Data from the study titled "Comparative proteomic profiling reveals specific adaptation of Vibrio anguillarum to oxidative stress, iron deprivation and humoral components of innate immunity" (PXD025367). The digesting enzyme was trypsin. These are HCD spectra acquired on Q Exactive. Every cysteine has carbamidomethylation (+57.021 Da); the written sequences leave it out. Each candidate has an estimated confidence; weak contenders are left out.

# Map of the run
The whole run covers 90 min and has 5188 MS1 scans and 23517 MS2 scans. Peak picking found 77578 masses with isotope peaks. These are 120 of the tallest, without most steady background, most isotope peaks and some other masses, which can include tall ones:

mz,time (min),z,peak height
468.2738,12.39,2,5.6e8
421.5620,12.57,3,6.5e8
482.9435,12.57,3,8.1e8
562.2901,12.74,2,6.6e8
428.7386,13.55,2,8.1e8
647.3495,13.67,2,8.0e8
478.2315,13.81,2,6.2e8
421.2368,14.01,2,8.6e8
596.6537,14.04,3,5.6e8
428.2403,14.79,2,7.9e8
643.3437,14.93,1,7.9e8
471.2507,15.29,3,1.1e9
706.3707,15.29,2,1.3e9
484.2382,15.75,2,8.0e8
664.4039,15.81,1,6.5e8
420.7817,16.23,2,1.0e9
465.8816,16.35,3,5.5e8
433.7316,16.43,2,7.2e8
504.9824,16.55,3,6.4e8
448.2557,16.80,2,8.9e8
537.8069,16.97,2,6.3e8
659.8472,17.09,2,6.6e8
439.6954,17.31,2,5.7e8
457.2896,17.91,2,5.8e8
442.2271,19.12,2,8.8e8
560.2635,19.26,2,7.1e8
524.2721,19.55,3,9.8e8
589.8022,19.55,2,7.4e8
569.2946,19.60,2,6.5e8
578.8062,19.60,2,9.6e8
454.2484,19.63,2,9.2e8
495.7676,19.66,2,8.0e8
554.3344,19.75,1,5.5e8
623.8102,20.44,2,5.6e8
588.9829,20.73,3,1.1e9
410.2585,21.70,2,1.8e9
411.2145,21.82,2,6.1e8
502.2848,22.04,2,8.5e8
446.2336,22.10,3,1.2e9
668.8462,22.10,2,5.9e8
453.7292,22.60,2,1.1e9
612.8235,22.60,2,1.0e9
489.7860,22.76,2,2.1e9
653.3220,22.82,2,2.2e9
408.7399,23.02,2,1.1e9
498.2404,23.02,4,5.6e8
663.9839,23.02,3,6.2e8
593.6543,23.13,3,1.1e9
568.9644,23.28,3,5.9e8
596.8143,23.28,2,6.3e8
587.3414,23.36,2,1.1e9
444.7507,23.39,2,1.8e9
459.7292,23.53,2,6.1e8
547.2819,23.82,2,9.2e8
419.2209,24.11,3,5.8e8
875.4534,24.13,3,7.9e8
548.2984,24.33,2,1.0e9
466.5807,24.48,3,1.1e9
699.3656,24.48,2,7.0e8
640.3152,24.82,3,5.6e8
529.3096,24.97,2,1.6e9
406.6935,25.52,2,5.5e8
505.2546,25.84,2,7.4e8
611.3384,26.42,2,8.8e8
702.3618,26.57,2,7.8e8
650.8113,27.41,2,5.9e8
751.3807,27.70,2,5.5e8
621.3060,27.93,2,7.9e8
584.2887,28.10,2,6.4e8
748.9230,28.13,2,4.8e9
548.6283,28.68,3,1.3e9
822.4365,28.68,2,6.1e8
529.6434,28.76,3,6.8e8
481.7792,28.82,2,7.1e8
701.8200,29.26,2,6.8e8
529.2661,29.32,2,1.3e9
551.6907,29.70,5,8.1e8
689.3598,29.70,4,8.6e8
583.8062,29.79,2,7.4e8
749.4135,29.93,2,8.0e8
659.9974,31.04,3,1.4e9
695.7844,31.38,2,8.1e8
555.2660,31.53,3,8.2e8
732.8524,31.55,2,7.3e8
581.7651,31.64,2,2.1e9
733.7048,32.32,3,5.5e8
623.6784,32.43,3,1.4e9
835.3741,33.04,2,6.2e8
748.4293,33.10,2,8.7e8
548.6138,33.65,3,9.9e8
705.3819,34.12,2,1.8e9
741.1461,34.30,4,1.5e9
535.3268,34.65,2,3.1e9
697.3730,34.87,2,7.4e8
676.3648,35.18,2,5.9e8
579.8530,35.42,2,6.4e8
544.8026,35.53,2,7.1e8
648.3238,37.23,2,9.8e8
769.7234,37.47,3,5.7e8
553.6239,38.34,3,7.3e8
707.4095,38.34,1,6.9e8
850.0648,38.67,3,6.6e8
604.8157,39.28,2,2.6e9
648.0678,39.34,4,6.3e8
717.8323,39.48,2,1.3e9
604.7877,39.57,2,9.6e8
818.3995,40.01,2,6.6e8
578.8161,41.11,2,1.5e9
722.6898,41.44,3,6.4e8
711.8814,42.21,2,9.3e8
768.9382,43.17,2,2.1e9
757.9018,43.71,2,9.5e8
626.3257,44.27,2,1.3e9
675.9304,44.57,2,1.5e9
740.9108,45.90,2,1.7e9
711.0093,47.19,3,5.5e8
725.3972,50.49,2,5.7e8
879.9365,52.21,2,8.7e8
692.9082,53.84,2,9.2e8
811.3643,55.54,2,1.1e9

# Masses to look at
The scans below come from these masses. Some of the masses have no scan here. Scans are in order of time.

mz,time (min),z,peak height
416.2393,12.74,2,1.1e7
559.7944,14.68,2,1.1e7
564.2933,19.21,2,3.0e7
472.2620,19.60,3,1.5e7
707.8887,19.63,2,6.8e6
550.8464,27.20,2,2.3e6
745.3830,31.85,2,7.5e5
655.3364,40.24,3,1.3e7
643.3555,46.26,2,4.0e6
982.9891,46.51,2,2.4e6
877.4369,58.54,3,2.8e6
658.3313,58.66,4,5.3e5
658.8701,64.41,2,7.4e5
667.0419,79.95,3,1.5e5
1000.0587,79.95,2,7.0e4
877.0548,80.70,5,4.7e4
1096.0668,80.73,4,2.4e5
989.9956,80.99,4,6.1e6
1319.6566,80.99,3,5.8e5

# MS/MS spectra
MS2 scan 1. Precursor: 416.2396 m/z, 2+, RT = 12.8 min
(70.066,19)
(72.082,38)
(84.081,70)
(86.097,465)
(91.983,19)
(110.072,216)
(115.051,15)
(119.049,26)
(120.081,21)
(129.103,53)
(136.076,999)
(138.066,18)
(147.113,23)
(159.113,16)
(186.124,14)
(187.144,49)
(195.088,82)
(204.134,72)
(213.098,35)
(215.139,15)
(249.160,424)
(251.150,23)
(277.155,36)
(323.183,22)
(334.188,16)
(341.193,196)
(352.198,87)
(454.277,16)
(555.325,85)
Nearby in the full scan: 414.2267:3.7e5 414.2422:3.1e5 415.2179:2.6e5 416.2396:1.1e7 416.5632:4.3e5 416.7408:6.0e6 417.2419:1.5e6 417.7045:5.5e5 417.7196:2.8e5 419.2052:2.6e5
Best match: YITIHGK
P(correct): 99%
Assigned peaks: 136.076: imm(Y), 86.097: imm(L/I), 249.160: a2, 110.072: imm(H), 341.193: y3, 352.198: TIH internal, 555.325: y5, 195.088: HG internal, 204.134: y2, 84.081: imm(K-NH3), 129.103: y1-H2O, 187.144: IT-CO internal, 277.155: b2, 251.150: IH internal, 147.113: y1, 323.183: y3-H2O, 454.277: y4, 334.188: TIH-H2O internal, 215.139: IT internal, 186.124: y2-H2O

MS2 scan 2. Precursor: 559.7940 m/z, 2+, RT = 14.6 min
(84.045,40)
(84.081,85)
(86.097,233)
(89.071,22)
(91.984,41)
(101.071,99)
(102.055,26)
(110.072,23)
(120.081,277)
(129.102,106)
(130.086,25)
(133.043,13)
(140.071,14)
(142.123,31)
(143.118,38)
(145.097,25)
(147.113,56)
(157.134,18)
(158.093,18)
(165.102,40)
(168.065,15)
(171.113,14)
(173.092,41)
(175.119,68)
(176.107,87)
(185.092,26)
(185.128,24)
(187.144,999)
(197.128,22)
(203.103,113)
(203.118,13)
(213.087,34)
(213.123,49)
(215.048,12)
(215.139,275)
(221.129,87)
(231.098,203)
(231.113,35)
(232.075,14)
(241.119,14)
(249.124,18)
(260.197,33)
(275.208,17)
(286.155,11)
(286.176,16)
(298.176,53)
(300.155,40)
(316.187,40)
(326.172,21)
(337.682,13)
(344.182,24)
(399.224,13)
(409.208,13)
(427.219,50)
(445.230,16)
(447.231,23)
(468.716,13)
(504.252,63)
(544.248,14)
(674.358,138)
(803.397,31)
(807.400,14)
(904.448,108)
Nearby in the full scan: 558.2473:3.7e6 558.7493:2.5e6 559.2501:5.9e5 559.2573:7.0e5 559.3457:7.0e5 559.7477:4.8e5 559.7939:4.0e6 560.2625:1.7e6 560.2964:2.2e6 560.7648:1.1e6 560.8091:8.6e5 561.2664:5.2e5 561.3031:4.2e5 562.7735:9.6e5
Best match: TITELGGGGGTR
P(correct): 99%
Assigned peaks: 187.144: a2, 215.139: b2, 86.097: imm(L/I), 231.098: TE internal, 674.358: y8, 203.103: TE-CO internal, 904.448: y10, 175.119: y1, 504.252: y6, 298.176: b3-H2O, 427.219: b4-H2O, 84.045: imm(E-H2O), 316.187: b3, 300.155: ELG internal, 143.118: LG-CO internal, 213.087: TE-H2O internal, 803.397: y9, 102.055: imm(E), 344.182: ITE internal, 447.231: y5, 197.128: b2-H2O, 326.172: ITE-H2O internal, 158.093: y1-NH3, 445.230: b4, 171.113: LG internal, 544.248: y7-NH3, 337.682: y8^2

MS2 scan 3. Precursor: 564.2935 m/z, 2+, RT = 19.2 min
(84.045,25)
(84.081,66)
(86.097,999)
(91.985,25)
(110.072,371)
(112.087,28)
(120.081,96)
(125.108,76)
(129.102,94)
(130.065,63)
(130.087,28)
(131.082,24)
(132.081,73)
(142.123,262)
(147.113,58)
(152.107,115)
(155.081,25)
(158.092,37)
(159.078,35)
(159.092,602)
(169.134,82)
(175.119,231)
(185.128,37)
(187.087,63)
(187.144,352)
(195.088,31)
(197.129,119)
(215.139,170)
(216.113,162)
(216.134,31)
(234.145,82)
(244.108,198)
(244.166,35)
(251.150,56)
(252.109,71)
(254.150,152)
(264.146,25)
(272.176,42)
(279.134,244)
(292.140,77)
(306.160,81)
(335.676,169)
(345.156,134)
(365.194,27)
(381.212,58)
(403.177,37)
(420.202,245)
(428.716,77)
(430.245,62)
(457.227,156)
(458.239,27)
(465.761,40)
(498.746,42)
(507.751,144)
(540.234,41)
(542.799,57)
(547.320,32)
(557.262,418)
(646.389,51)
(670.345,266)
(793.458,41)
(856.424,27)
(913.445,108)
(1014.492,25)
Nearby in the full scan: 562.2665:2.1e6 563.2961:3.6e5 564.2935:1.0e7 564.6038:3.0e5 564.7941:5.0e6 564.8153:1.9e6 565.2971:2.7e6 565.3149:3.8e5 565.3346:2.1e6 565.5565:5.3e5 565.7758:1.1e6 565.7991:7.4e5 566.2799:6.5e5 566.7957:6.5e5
Best match: LTGWLHNMR
P(correct): 99%
Assigned peaks: 86.097: imm(L/I), 159.092: imm(W), 557.262: y4, 110.072: imm(H), 187.144: a2, 670.345: y5, 420.202: y3, 279.134: y4^2, 175.119: y1, 244.108: GW internal, 215.139: b2, 335.676: y5^2, 216.113: GW-CO internal, 457.227: y7^2, 254.150: b3-H2O, 507.751: y8^2, 345.156: TGW internal, 197.129: b2-H2O, 913.445: y7, 306.160: y2, 428.716: y6^2, 252.109: HN internal, 430.245: a4, 251.150: LH internal, 498.746: y8-H2O^2, 540.234: y4-NH3, 403.177: y3-NH3, 158.092: y1-NH3, 244.166: a3, 159.078: TG internal, 112.087: imm(R-NH3), 856.424: y6, 458.239: b4, 365.194: LHN internal, 1014.492: y8, 131.082: TG-CO internal

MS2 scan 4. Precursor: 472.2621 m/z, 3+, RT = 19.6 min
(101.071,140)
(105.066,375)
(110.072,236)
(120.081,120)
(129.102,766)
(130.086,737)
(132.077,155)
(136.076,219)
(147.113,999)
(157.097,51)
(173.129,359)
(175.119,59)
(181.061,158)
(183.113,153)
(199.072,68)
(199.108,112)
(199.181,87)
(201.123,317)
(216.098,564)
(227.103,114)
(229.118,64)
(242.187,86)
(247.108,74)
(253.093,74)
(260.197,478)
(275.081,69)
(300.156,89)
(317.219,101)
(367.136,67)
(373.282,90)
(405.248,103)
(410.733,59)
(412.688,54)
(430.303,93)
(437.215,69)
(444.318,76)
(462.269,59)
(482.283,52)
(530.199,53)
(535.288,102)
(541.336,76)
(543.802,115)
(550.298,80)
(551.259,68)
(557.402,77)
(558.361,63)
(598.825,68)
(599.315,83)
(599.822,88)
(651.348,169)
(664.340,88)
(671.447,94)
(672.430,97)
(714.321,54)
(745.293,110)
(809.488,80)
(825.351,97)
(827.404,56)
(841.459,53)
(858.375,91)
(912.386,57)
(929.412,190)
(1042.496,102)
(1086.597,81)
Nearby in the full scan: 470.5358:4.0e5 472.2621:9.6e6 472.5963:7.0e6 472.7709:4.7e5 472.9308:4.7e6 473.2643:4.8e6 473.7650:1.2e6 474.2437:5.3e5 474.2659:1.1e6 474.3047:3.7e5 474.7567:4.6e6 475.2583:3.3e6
Best match: ISQYNHDIALLK
P(correct): 99%
Assigned peaks: 147.113: y1, 129.102: y1-H2O, 130.086: y1-NH3, 216.098: SQ internal, 260.197: y2, 173.129: a2, 201.123: b2, 110.072: imm(H), 136.076: imm(Y), 651.348: y11^2, 183.113: b2-H2O, 101.071: imm(Q), 543.802: y9^2, 405.248: y7^2, 535.288: y9-NH3^2, 1042.496: b9, 672.430: y6, 858.375: b7, 373.282: y3, 300.156: DIA internal, 599.822: y10-NH3^2 iso1, 242.187: y2-H2O, 599.315: y10-NH3^2, 1086.597: y9, 809.488: y7, 557.402: y5, 444.318: y4, 253.093: HD internal, 437.215: HDIA internal, 598.825: y10-H2O^2, 367.136: NHD internal, 229.118: DI internal, 462.269: y8^2, 530.199: YNHD internal

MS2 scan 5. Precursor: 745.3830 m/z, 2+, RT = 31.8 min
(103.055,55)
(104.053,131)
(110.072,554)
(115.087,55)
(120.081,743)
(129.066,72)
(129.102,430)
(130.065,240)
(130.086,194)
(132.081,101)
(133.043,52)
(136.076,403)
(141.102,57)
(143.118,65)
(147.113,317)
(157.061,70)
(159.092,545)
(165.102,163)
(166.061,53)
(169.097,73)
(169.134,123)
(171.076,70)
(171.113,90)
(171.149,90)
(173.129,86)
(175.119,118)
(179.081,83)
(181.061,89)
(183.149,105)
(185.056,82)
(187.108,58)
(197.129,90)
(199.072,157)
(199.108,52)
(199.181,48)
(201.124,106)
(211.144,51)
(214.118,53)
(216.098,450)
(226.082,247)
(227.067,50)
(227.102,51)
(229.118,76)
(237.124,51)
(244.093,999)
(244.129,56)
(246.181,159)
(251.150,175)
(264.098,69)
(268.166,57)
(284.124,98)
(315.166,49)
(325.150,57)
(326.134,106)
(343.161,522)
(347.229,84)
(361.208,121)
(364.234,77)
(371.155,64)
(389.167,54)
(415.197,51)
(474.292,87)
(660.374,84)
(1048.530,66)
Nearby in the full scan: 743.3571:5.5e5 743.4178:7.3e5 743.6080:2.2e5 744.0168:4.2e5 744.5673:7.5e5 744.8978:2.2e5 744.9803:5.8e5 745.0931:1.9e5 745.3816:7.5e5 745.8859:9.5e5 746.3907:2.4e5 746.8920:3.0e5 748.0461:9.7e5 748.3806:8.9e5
Best match: NEVVSDSVWIDVK
P(correct): 99%
Assigned peaks: 244.093: b2, 159.092: imm(W), 343.161: b3, 216.098: a2, 129.102: y1-H2O, 147.113: y1, 226.082: b2-H2O, 130.086: y1-NH3, 246.181: y2, 361.208: y3, 201.124: EV-CO internal, 326.134: b3-NH3, 474.292: y4, 660.374: y5, 229.118: EV internal, 169.097: VS-H2O internal, 1048.530: y9, 187.108: VS internal, 325.150: b3-H2O, 389.167: VSDS internal, 415.197: WID internal, 227.067: b2-NH3, 315.166: a3

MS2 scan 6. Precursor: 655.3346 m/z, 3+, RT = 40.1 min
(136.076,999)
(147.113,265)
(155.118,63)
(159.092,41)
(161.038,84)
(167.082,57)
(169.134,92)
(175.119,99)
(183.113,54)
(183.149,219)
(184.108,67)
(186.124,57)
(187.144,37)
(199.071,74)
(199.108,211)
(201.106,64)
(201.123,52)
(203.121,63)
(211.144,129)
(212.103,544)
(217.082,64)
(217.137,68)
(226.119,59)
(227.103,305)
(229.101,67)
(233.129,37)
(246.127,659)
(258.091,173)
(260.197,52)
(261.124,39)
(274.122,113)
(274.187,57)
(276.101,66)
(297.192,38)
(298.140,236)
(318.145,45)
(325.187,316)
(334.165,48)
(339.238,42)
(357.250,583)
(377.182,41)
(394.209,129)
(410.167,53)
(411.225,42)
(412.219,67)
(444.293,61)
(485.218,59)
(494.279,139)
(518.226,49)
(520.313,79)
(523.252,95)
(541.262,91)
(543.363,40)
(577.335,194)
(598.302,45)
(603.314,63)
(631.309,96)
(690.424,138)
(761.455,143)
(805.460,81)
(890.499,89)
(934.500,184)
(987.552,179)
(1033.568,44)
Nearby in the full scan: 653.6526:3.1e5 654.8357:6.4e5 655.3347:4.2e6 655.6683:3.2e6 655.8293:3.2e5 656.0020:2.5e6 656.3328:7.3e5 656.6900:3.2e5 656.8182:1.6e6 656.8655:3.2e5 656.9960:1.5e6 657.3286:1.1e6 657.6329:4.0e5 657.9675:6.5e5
Best match: CIPNLSEYPEAIGYPIK
P(correct): 99%
Assigned peaks: 136.076: imm(Y), 246.127: a2, 357.250: y3, 212.103: PN internal, 325.187: IPN internal, 227.103: PE internal, 147.113: y1, 298.140: PEA internal, 183.149: IP-CO internal, 199.108: PE-CO internal, 577.335: y5, 987.552: y9, 761.455: y7, 494.279: y9^2, 690.424: y6, 211.144: IP internal, 274.122: b2, 631.309: PEAIGY internal, 541.262: PNLSE internal, 890.499: y8, 520.313: y4, 199.071: SE-H2O internal, 412.219: PNLS internal, 184.108: PN-CO internal, 217.082: SE internal, 485.218: b4, 183.113: LS-H2O internal, 260.197: y2, 201.123: LS internal, 318.145: GYP internal, 598.302: b5, 339.238: y3-H2O, 411.225: PEAI internal, 261.124: YP internal, 233.129: YP-CO internal
Another precursor seems to contribute: GSMVEDFVAVVR (2+, m/z 654.84): 175.119: y1, 274.187: y2, 276.101: b3, 444.293: y4, 543.363: y5, 805.460: y7, 934.500: y8, 1033.568: y9

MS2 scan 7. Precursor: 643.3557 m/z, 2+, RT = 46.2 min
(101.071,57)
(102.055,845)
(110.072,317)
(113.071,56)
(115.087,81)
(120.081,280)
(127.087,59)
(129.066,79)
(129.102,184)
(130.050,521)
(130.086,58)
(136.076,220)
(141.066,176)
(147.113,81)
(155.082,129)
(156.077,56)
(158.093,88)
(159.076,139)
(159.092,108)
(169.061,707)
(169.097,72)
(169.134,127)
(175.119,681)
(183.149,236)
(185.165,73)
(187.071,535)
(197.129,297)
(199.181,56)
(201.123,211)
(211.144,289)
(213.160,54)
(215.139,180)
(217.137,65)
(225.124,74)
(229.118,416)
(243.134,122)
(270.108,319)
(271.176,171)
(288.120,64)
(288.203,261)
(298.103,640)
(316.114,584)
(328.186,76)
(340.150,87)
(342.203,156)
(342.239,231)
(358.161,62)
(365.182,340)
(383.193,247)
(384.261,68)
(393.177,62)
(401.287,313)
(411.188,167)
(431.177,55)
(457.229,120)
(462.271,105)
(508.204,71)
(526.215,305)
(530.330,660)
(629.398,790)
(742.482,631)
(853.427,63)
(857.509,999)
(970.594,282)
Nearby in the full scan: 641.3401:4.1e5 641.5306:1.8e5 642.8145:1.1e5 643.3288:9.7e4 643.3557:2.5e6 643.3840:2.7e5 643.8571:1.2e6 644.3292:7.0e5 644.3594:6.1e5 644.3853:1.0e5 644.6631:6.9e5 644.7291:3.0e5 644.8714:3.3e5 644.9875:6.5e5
Best match: EGEIDLVEILR
P(correct): 99%
Assigned peaks: 857.509: y7, 102.055: a1, 629.398: y5, 169.061: b2-H2O, 175.119: y1, 530.330: y4, 298.103: b3-H2O, 742.482: y6, 316.114: b3, 187.071: b2, 229.118: ID internal, 401.287: y3, 526.215: b5-H2O, 970.594: y8, 288.203: y2, 201.123: ID-CO internal, 215.139: EI-CO internal, 271.176: y2-NH3, 411.188: b4-H2O, 342.203: IDL internal, 159.076: a2, 243.134: EI internal, 457.229: DLVE internal, 158.093: y1-NH3, 340.150: EID-H2O internal, 328.186: DLV internal, 225.124: EI-H2O internal, 185.165: LV-CO internal, 384.261: y3-NH3, 288.120: a3, 358.161: EID internal, 213.160: LV internal

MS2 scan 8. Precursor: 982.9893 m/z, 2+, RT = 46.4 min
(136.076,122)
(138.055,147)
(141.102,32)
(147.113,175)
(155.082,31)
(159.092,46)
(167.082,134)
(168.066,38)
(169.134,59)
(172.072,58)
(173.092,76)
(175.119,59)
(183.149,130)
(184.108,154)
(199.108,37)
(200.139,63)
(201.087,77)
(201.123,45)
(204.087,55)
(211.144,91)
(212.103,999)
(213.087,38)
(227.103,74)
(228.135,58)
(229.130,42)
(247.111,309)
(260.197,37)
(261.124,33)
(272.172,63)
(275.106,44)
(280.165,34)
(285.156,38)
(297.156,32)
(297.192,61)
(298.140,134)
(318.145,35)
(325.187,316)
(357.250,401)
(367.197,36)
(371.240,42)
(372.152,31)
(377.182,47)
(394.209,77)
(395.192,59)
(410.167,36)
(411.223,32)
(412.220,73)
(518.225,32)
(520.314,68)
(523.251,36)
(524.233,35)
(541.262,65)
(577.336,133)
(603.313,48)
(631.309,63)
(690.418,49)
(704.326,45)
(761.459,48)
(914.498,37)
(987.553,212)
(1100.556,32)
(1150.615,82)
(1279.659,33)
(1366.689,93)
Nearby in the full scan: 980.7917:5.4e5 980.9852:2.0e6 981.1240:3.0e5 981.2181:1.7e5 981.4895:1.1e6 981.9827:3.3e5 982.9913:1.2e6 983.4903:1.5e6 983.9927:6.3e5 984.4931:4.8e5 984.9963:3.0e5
Best match: CIPN(deam)LSEYPEAIGYPIK
P(correct): 45%
Assigned peaks: 357.250: y3, 987.553: y9, 147.113: y1, 298.140: PEA internal, 577.336: y5, 136.076: imm(Y), 1366.689: y12, 1150.615: y10, 520.314: y4, 631.309: PEAIGY internal, 690.418: y6, 761.459: y7, 260.197: y2, 318.145: GYP internal, 1279.659: y11, 411.223: PEAI internal

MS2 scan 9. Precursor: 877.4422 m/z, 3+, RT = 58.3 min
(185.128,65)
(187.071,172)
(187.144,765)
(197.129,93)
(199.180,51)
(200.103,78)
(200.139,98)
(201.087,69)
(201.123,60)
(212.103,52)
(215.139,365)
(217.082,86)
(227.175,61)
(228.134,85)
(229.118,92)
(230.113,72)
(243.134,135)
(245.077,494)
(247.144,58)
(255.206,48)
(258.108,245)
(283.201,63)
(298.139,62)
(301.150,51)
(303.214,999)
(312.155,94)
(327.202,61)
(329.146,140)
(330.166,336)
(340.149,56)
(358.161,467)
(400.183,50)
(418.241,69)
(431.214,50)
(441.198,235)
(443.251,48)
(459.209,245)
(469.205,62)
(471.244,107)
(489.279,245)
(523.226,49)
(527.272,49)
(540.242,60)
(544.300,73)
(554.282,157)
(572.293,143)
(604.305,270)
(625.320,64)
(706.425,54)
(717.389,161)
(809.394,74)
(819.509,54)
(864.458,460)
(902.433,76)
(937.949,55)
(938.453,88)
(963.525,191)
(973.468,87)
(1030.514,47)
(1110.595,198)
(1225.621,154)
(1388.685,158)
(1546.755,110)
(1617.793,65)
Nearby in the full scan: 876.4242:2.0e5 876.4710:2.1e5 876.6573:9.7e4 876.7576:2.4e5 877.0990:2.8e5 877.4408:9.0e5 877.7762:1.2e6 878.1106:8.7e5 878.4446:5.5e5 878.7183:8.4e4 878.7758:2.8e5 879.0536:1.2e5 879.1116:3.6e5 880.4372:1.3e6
Best match: TLDELIAAGEAGTYDFVFIDADKR
P(correct): 99%
Assigned peaks: 303.214: y2, 187.144: a2, 245.077: DE internal, 358.161: LDE internal, 864.458: y7, 215.139: b2, 330.166: b3, 604.305: y5, 258.108: AGE internal, 489.279: y4, 459.209: b4, 441.198: b4-H2O, 1110.595: y9, 963.525: y8, 187.071: GE internal, 717.389: y6, 1388.685: y11, 554.282: b5-H2O, 1225.621: y10, 572.293: b5, 329.146: AAGE internal, 243.134: EL internal, 1546.755: y13, 471.244: LDEL internal, 312.155: b3-H2O, 197.129: b2-H2O, 229.118: LD internal, 938.453: y17^2 iso1, 973.468: y18^2, 217.082: DE-CO internal, 200.103: AAG internal, 902.433: y16^2, 809.394: y14^2, 544.300: a5, 230.113: AGT internal, 201.087: EA internal, 418.241: y3, 185.128: IA internal, 1617.793: y14, 227.175: LI internal, 201.123: LD-CO internal, 247.144: FV internal, 340.149: LDE-H2O internal, 937.949: y17^2, 212.103: AGT-H2O internal, 199.180: LI-CO internal, 431.214: a4

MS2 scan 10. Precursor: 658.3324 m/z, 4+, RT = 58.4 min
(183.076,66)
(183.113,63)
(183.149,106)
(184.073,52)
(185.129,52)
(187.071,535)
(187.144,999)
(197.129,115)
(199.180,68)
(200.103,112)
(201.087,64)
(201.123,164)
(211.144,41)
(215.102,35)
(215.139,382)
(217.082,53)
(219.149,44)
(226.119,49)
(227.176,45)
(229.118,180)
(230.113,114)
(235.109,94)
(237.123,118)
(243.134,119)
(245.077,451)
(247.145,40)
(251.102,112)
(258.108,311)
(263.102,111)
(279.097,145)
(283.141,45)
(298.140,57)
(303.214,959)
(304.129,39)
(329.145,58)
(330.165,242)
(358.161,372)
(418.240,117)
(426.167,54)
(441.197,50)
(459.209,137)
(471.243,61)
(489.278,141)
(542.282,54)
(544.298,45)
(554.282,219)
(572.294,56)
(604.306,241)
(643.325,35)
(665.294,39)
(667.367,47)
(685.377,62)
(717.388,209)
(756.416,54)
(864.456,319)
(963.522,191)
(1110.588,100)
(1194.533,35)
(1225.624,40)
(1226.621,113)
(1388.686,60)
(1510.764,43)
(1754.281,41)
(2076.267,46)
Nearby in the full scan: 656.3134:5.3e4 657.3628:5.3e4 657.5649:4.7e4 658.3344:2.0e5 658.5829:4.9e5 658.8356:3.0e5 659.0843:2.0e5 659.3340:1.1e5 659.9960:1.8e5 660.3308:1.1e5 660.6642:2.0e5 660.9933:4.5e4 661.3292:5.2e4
Same neutral mass as scan 9, at another charge and at about the same time. Shared peaks include that scan's y4, y5, y6, y7, y8, y9, y10 and y11.
Best match: TLDELIAAGEAGTYDFVFIDADKR
P(correct): 99%
Assigned peaks: 187.144: a2, 303.214: y2, 187.071: GE internal, 245.077: DE internal, 215.139: b2, 358.161: LDE internal, 864.456: y7, 258.108: AGE internal, 330.165: b3, 604.306: y5, 554.282: b5-H2O, 717.388: y6, 963.522: y8, 229.118: LD internal, 201.123: LD-CO internal, 279.097: YD internal, 489.278: y4, 459.209: b4, 243.134: EL internal, 418.240: y3, 197.129: b2-H2O, 230.113: AGT internal, 251.102: YD-CO internal, 200.103: AAG internal, 263.102: DF internal, 1110.588: y9, 235.109: DF-CO internal, 199.180: LI-CO internal, 183.076: EA-H2O internal, 201.087: EA internal, 685.377: b6, 471.243: LDEL internal, 1388.686: y11, 329.145: AAGE internal, 572.294: b5, 426.167: YDF internal, 756.416: b7, 217.082: DE-CO internal, 185.129: IA internal, 441.197: b4-H2O, 667.367: b6-H2O, 544.298: a5, 227.176: LI internal, 219.149: FV-CO internal, 247.145: FV internal, 1225.624: y10

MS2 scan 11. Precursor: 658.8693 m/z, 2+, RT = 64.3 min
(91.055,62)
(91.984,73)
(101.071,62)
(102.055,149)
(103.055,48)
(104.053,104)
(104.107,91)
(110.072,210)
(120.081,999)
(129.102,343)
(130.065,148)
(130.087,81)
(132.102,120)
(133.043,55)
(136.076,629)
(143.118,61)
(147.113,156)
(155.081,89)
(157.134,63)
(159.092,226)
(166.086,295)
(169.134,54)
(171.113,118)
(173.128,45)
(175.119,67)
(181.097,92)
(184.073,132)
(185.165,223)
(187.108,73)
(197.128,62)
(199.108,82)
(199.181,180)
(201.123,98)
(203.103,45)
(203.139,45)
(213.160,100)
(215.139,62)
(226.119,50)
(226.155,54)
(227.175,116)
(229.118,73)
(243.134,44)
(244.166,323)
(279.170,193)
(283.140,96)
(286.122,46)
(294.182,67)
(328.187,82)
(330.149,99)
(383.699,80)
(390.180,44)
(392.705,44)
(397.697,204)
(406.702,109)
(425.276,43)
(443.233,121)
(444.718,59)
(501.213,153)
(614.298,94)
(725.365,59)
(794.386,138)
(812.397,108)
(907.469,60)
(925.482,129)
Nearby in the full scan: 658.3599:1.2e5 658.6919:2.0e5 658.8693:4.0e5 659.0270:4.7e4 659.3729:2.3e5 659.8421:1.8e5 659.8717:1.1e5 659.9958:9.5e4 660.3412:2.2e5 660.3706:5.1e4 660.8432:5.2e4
Best match: IPGMSQPTILLF
P(correct): 90%
Assigned peaks: 120.081: imm(F), 166.086: y1, 279.170: y2, 501.213: PGMSQ internal, 794.386: b8-H2O, 925.482: b9, 812.397: b8, 104.053: imm(M), 614.298: b6, 101.071: imm(Q), 907.469: b9-H2O, 286.122: PGM internal, 425.276: PTIL internal

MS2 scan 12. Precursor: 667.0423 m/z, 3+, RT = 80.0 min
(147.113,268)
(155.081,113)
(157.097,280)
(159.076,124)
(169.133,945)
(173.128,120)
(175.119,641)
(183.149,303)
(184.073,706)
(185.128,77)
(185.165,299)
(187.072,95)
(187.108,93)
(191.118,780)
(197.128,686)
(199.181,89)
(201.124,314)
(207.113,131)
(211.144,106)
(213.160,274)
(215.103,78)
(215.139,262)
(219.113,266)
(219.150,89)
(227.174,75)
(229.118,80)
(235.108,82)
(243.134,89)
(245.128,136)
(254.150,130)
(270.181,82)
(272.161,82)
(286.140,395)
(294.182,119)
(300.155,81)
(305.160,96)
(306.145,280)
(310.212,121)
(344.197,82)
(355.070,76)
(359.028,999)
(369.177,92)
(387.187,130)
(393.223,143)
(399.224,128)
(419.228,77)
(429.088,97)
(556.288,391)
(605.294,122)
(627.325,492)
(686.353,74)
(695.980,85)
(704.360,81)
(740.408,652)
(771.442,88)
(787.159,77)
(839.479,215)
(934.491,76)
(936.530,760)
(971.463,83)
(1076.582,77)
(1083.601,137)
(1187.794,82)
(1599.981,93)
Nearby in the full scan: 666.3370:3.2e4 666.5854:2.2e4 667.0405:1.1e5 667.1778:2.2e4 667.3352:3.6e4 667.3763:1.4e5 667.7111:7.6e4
Best match: AFSLADVIVFPVIAYAFR
P(correct): 99%
Assigned peaks: 191.118: a2, 936.530: y8, 740.408: y6, 175.119: y1, 627.325: y5, 286.140: ADV internal, 556.288: y4, 306.145: b3, 219.113: b2, 839.479: y7, 393.223: y3, 1083.601: y9, 254.150: SLA-H2O internal, 387.187: SLAD internal, 399.224: LADV internal, 605.294: b6, 310.212: PVI internal, 305.160: y2-NH3, 272.161: SLA internal, 344.197: VFP internal, 704.360: b7, 300.155: LAD internal, 419.228: b4, 686.353: b7-H2O

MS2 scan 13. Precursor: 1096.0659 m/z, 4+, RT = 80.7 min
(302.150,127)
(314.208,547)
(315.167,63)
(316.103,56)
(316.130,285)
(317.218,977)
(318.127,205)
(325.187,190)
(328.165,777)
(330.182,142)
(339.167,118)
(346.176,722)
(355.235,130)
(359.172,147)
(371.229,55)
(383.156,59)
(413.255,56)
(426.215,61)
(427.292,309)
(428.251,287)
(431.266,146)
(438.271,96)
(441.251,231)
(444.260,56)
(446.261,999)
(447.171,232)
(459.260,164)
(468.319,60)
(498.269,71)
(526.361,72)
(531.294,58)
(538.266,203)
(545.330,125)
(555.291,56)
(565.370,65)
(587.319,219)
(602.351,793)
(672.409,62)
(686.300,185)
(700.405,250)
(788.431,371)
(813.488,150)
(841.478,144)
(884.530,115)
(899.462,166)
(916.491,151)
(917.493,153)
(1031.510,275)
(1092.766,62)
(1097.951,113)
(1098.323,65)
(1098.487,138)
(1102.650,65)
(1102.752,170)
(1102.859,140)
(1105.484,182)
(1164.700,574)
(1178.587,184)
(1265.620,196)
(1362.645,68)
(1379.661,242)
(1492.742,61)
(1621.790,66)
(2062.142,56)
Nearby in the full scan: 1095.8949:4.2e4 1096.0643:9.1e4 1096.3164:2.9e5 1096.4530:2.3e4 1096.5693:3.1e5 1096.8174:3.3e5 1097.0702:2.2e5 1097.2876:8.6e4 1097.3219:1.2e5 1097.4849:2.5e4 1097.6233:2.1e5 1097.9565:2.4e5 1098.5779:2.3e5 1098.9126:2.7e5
Best match: LNPFTLGALIAMYEHKIFVQGVMWEINSFDQWGVELGK
P(correct): 90%
Assigned peaks: 446.261: y4, 317.218: y3, 602.351: y6, 328.165: PFT-H2O internal, 346.176: PFT internal, 788.431: y7, 428.251: y4-H2O, 1031.510: y9, 1379.661: y12, 447.171: MWE internal, 587.319: PFTLGA internal, 1265.620: y11, 325.187: b3, 1178.587: y10, 899.462: y8-NH3, 459.260: PFTL internal, 917.493: y8 iso1, 916.491: y8, 359.172: NPF internal, 355.235: LGAL internal, 545.330: y5, 1362.645: y12-NH3, 1621.790: y14, 315.167: INS internal, 1492.742: y13, 555.291: b5-H2O

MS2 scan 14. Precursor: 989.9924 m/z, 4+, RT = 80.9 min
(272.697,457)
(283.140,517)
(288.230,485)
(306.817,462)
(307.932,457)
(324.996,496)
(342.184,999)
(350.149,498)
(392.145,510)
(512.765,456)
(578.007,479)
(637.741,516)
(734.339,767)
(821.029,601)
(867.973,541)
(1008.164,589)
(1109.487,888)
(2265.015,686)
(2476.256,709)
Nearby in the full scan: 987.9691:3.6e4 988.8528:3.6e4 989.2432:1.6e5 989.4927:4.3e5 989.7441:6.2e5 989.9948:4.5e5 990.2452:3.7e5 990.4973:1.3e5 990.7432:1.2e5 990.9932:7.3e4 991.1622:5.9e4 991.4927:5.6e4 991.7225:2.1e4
Best match: NAPMLLALLGVWYINFFQAETHAMLPYDQYMHR selected as M+3
P(correct): 55%
Assigned peaks: 1109.487: y8, 734.339: y5, 283.140: b3

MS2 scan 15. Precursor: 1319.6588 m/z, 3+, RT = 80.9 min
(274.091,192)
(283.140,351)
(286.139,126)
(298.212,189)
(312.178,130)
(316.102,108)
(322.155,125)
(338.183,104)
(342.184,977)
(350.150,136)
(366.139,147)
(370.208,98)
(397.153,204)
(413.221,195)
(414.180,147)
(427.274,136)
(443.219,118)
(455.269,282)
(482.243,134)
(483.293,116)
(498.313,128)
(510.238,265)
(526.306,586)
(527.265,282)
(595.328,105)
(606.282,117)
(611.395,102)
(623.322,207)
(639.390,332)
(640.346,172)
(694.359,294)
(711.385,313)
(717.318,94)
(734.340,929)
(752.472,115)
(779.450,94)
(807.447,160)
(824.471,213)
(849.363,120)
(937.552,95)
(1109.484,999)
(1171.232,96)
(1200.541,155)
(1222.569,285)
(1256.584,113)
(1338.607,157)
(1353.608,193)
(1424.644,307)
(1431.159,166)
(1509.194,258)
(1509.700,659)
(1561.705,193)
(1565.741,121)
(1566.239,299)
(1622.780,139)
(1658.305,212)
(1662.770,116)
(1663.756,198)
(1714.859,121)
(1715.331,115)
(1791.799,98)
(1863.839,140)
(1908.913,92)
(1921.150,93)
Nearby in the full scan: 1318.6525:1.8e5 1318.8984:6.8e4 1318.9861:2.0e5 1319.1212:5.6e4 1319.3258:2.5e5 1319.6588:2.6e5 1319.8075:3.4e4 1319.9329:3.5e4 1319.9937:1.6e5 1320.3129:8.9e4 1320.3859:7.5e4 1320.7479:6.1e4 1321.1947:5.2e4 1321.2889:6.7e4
Best match: NAPMLLALLGVWYINFFQAETHAMLPYDQYMHR selected as M+3
P(correct): 65%
Other candidates: NAPMLLALLGVWYIN(deam)FFQAETHAMLPYDQYMHR selected as M+2 (confidence 25%); NAPMLLALLGVWYINFFQ(deam)AETHAMLPYDQYMHR selected as M+2 (confidence 10%)
The 1 Da shift has two readings: isotope or deamidation.
Assigned peaks (first sequence): 1109.484: y8, 342.184: PML internal, 734.340: y5, 1509.700: y24^2 iso1, 526.306: PMLLA internal, 283.140: b3, 639.390: PMLLAL internal, 711.385: b7, 1424.644: y11, 1566.239: y25^2 iso1, 694.359: b7-NH3, 1222.569: y9, 527.265: b5, 455.269: PMLL internal, 510.238: b5-NH3, 1509.194: y24^2, 824.471: b8, 623.322: b6-NH3, 397.153: b4-NH3, 413.221: APML internal, 1353.608: y10, 1561.705: y12, 298.212: LLA internal, 640.346: b6, 1431.159: y22^2, 807.447: b8-NH3, 414.180: b4, 350.150: WY internal, 312.178: y2, 322.155: WY-CO internal, 1565.741: y25^2, 849.363: y6, 443.219: y3, 606.282: y4, 1256.584: y20^2, 1791.799: y14, 937.552: b9, 717.318: y5-NH3

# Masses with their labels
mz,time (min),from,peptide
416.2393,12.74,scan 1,YITIHGK
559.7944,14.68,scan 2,TITELGGGGGTR
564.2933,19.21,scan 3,LTGWLHNMR
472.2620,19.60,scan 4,ISQYNHDIALLK
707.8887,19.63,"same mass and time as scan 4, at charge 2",ISQYNHDIALLK
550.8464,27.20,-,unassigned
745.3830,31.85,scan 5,NEVVSDSVWIDVK
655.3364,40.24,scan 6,CIPNLSEYPEAIGYPIK
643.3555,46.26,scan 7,EGEIDLVEILR
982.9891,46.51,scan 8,CIPN(deam)LSEYPEAIGYPIK (only a guess)
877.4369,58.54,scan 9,TLDELIAAGEAGTYDFVFIDADKR
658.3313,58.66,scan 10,TLDELIAAGEAGTYDFVFIDADKR
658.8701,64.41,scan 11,IPGMSQPTILLF
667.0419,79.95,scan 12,AFSLADVIVFPVIAYAFR
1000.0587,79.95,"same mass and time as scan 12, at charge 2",AFSLADVIVFPVIAYAFR
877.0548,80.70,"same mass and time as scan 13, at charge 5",LNPFTLGALIAMYEHKIFVQGVMWEINSFDQWGVELGK
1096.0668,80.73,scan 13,LNPFTLGALIAMYEHKIFVQGVMWEINSFDQWGVELGK
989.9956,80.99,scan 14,NAPMLLALLGVWYINFFQAETHAMLPYDQYMHR selected as M+3 (uncertain)
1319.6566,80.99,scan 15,NAPMLLALLGVWYINFFQAETHAMLPYDQYMHR selected as M+3 (uncertain)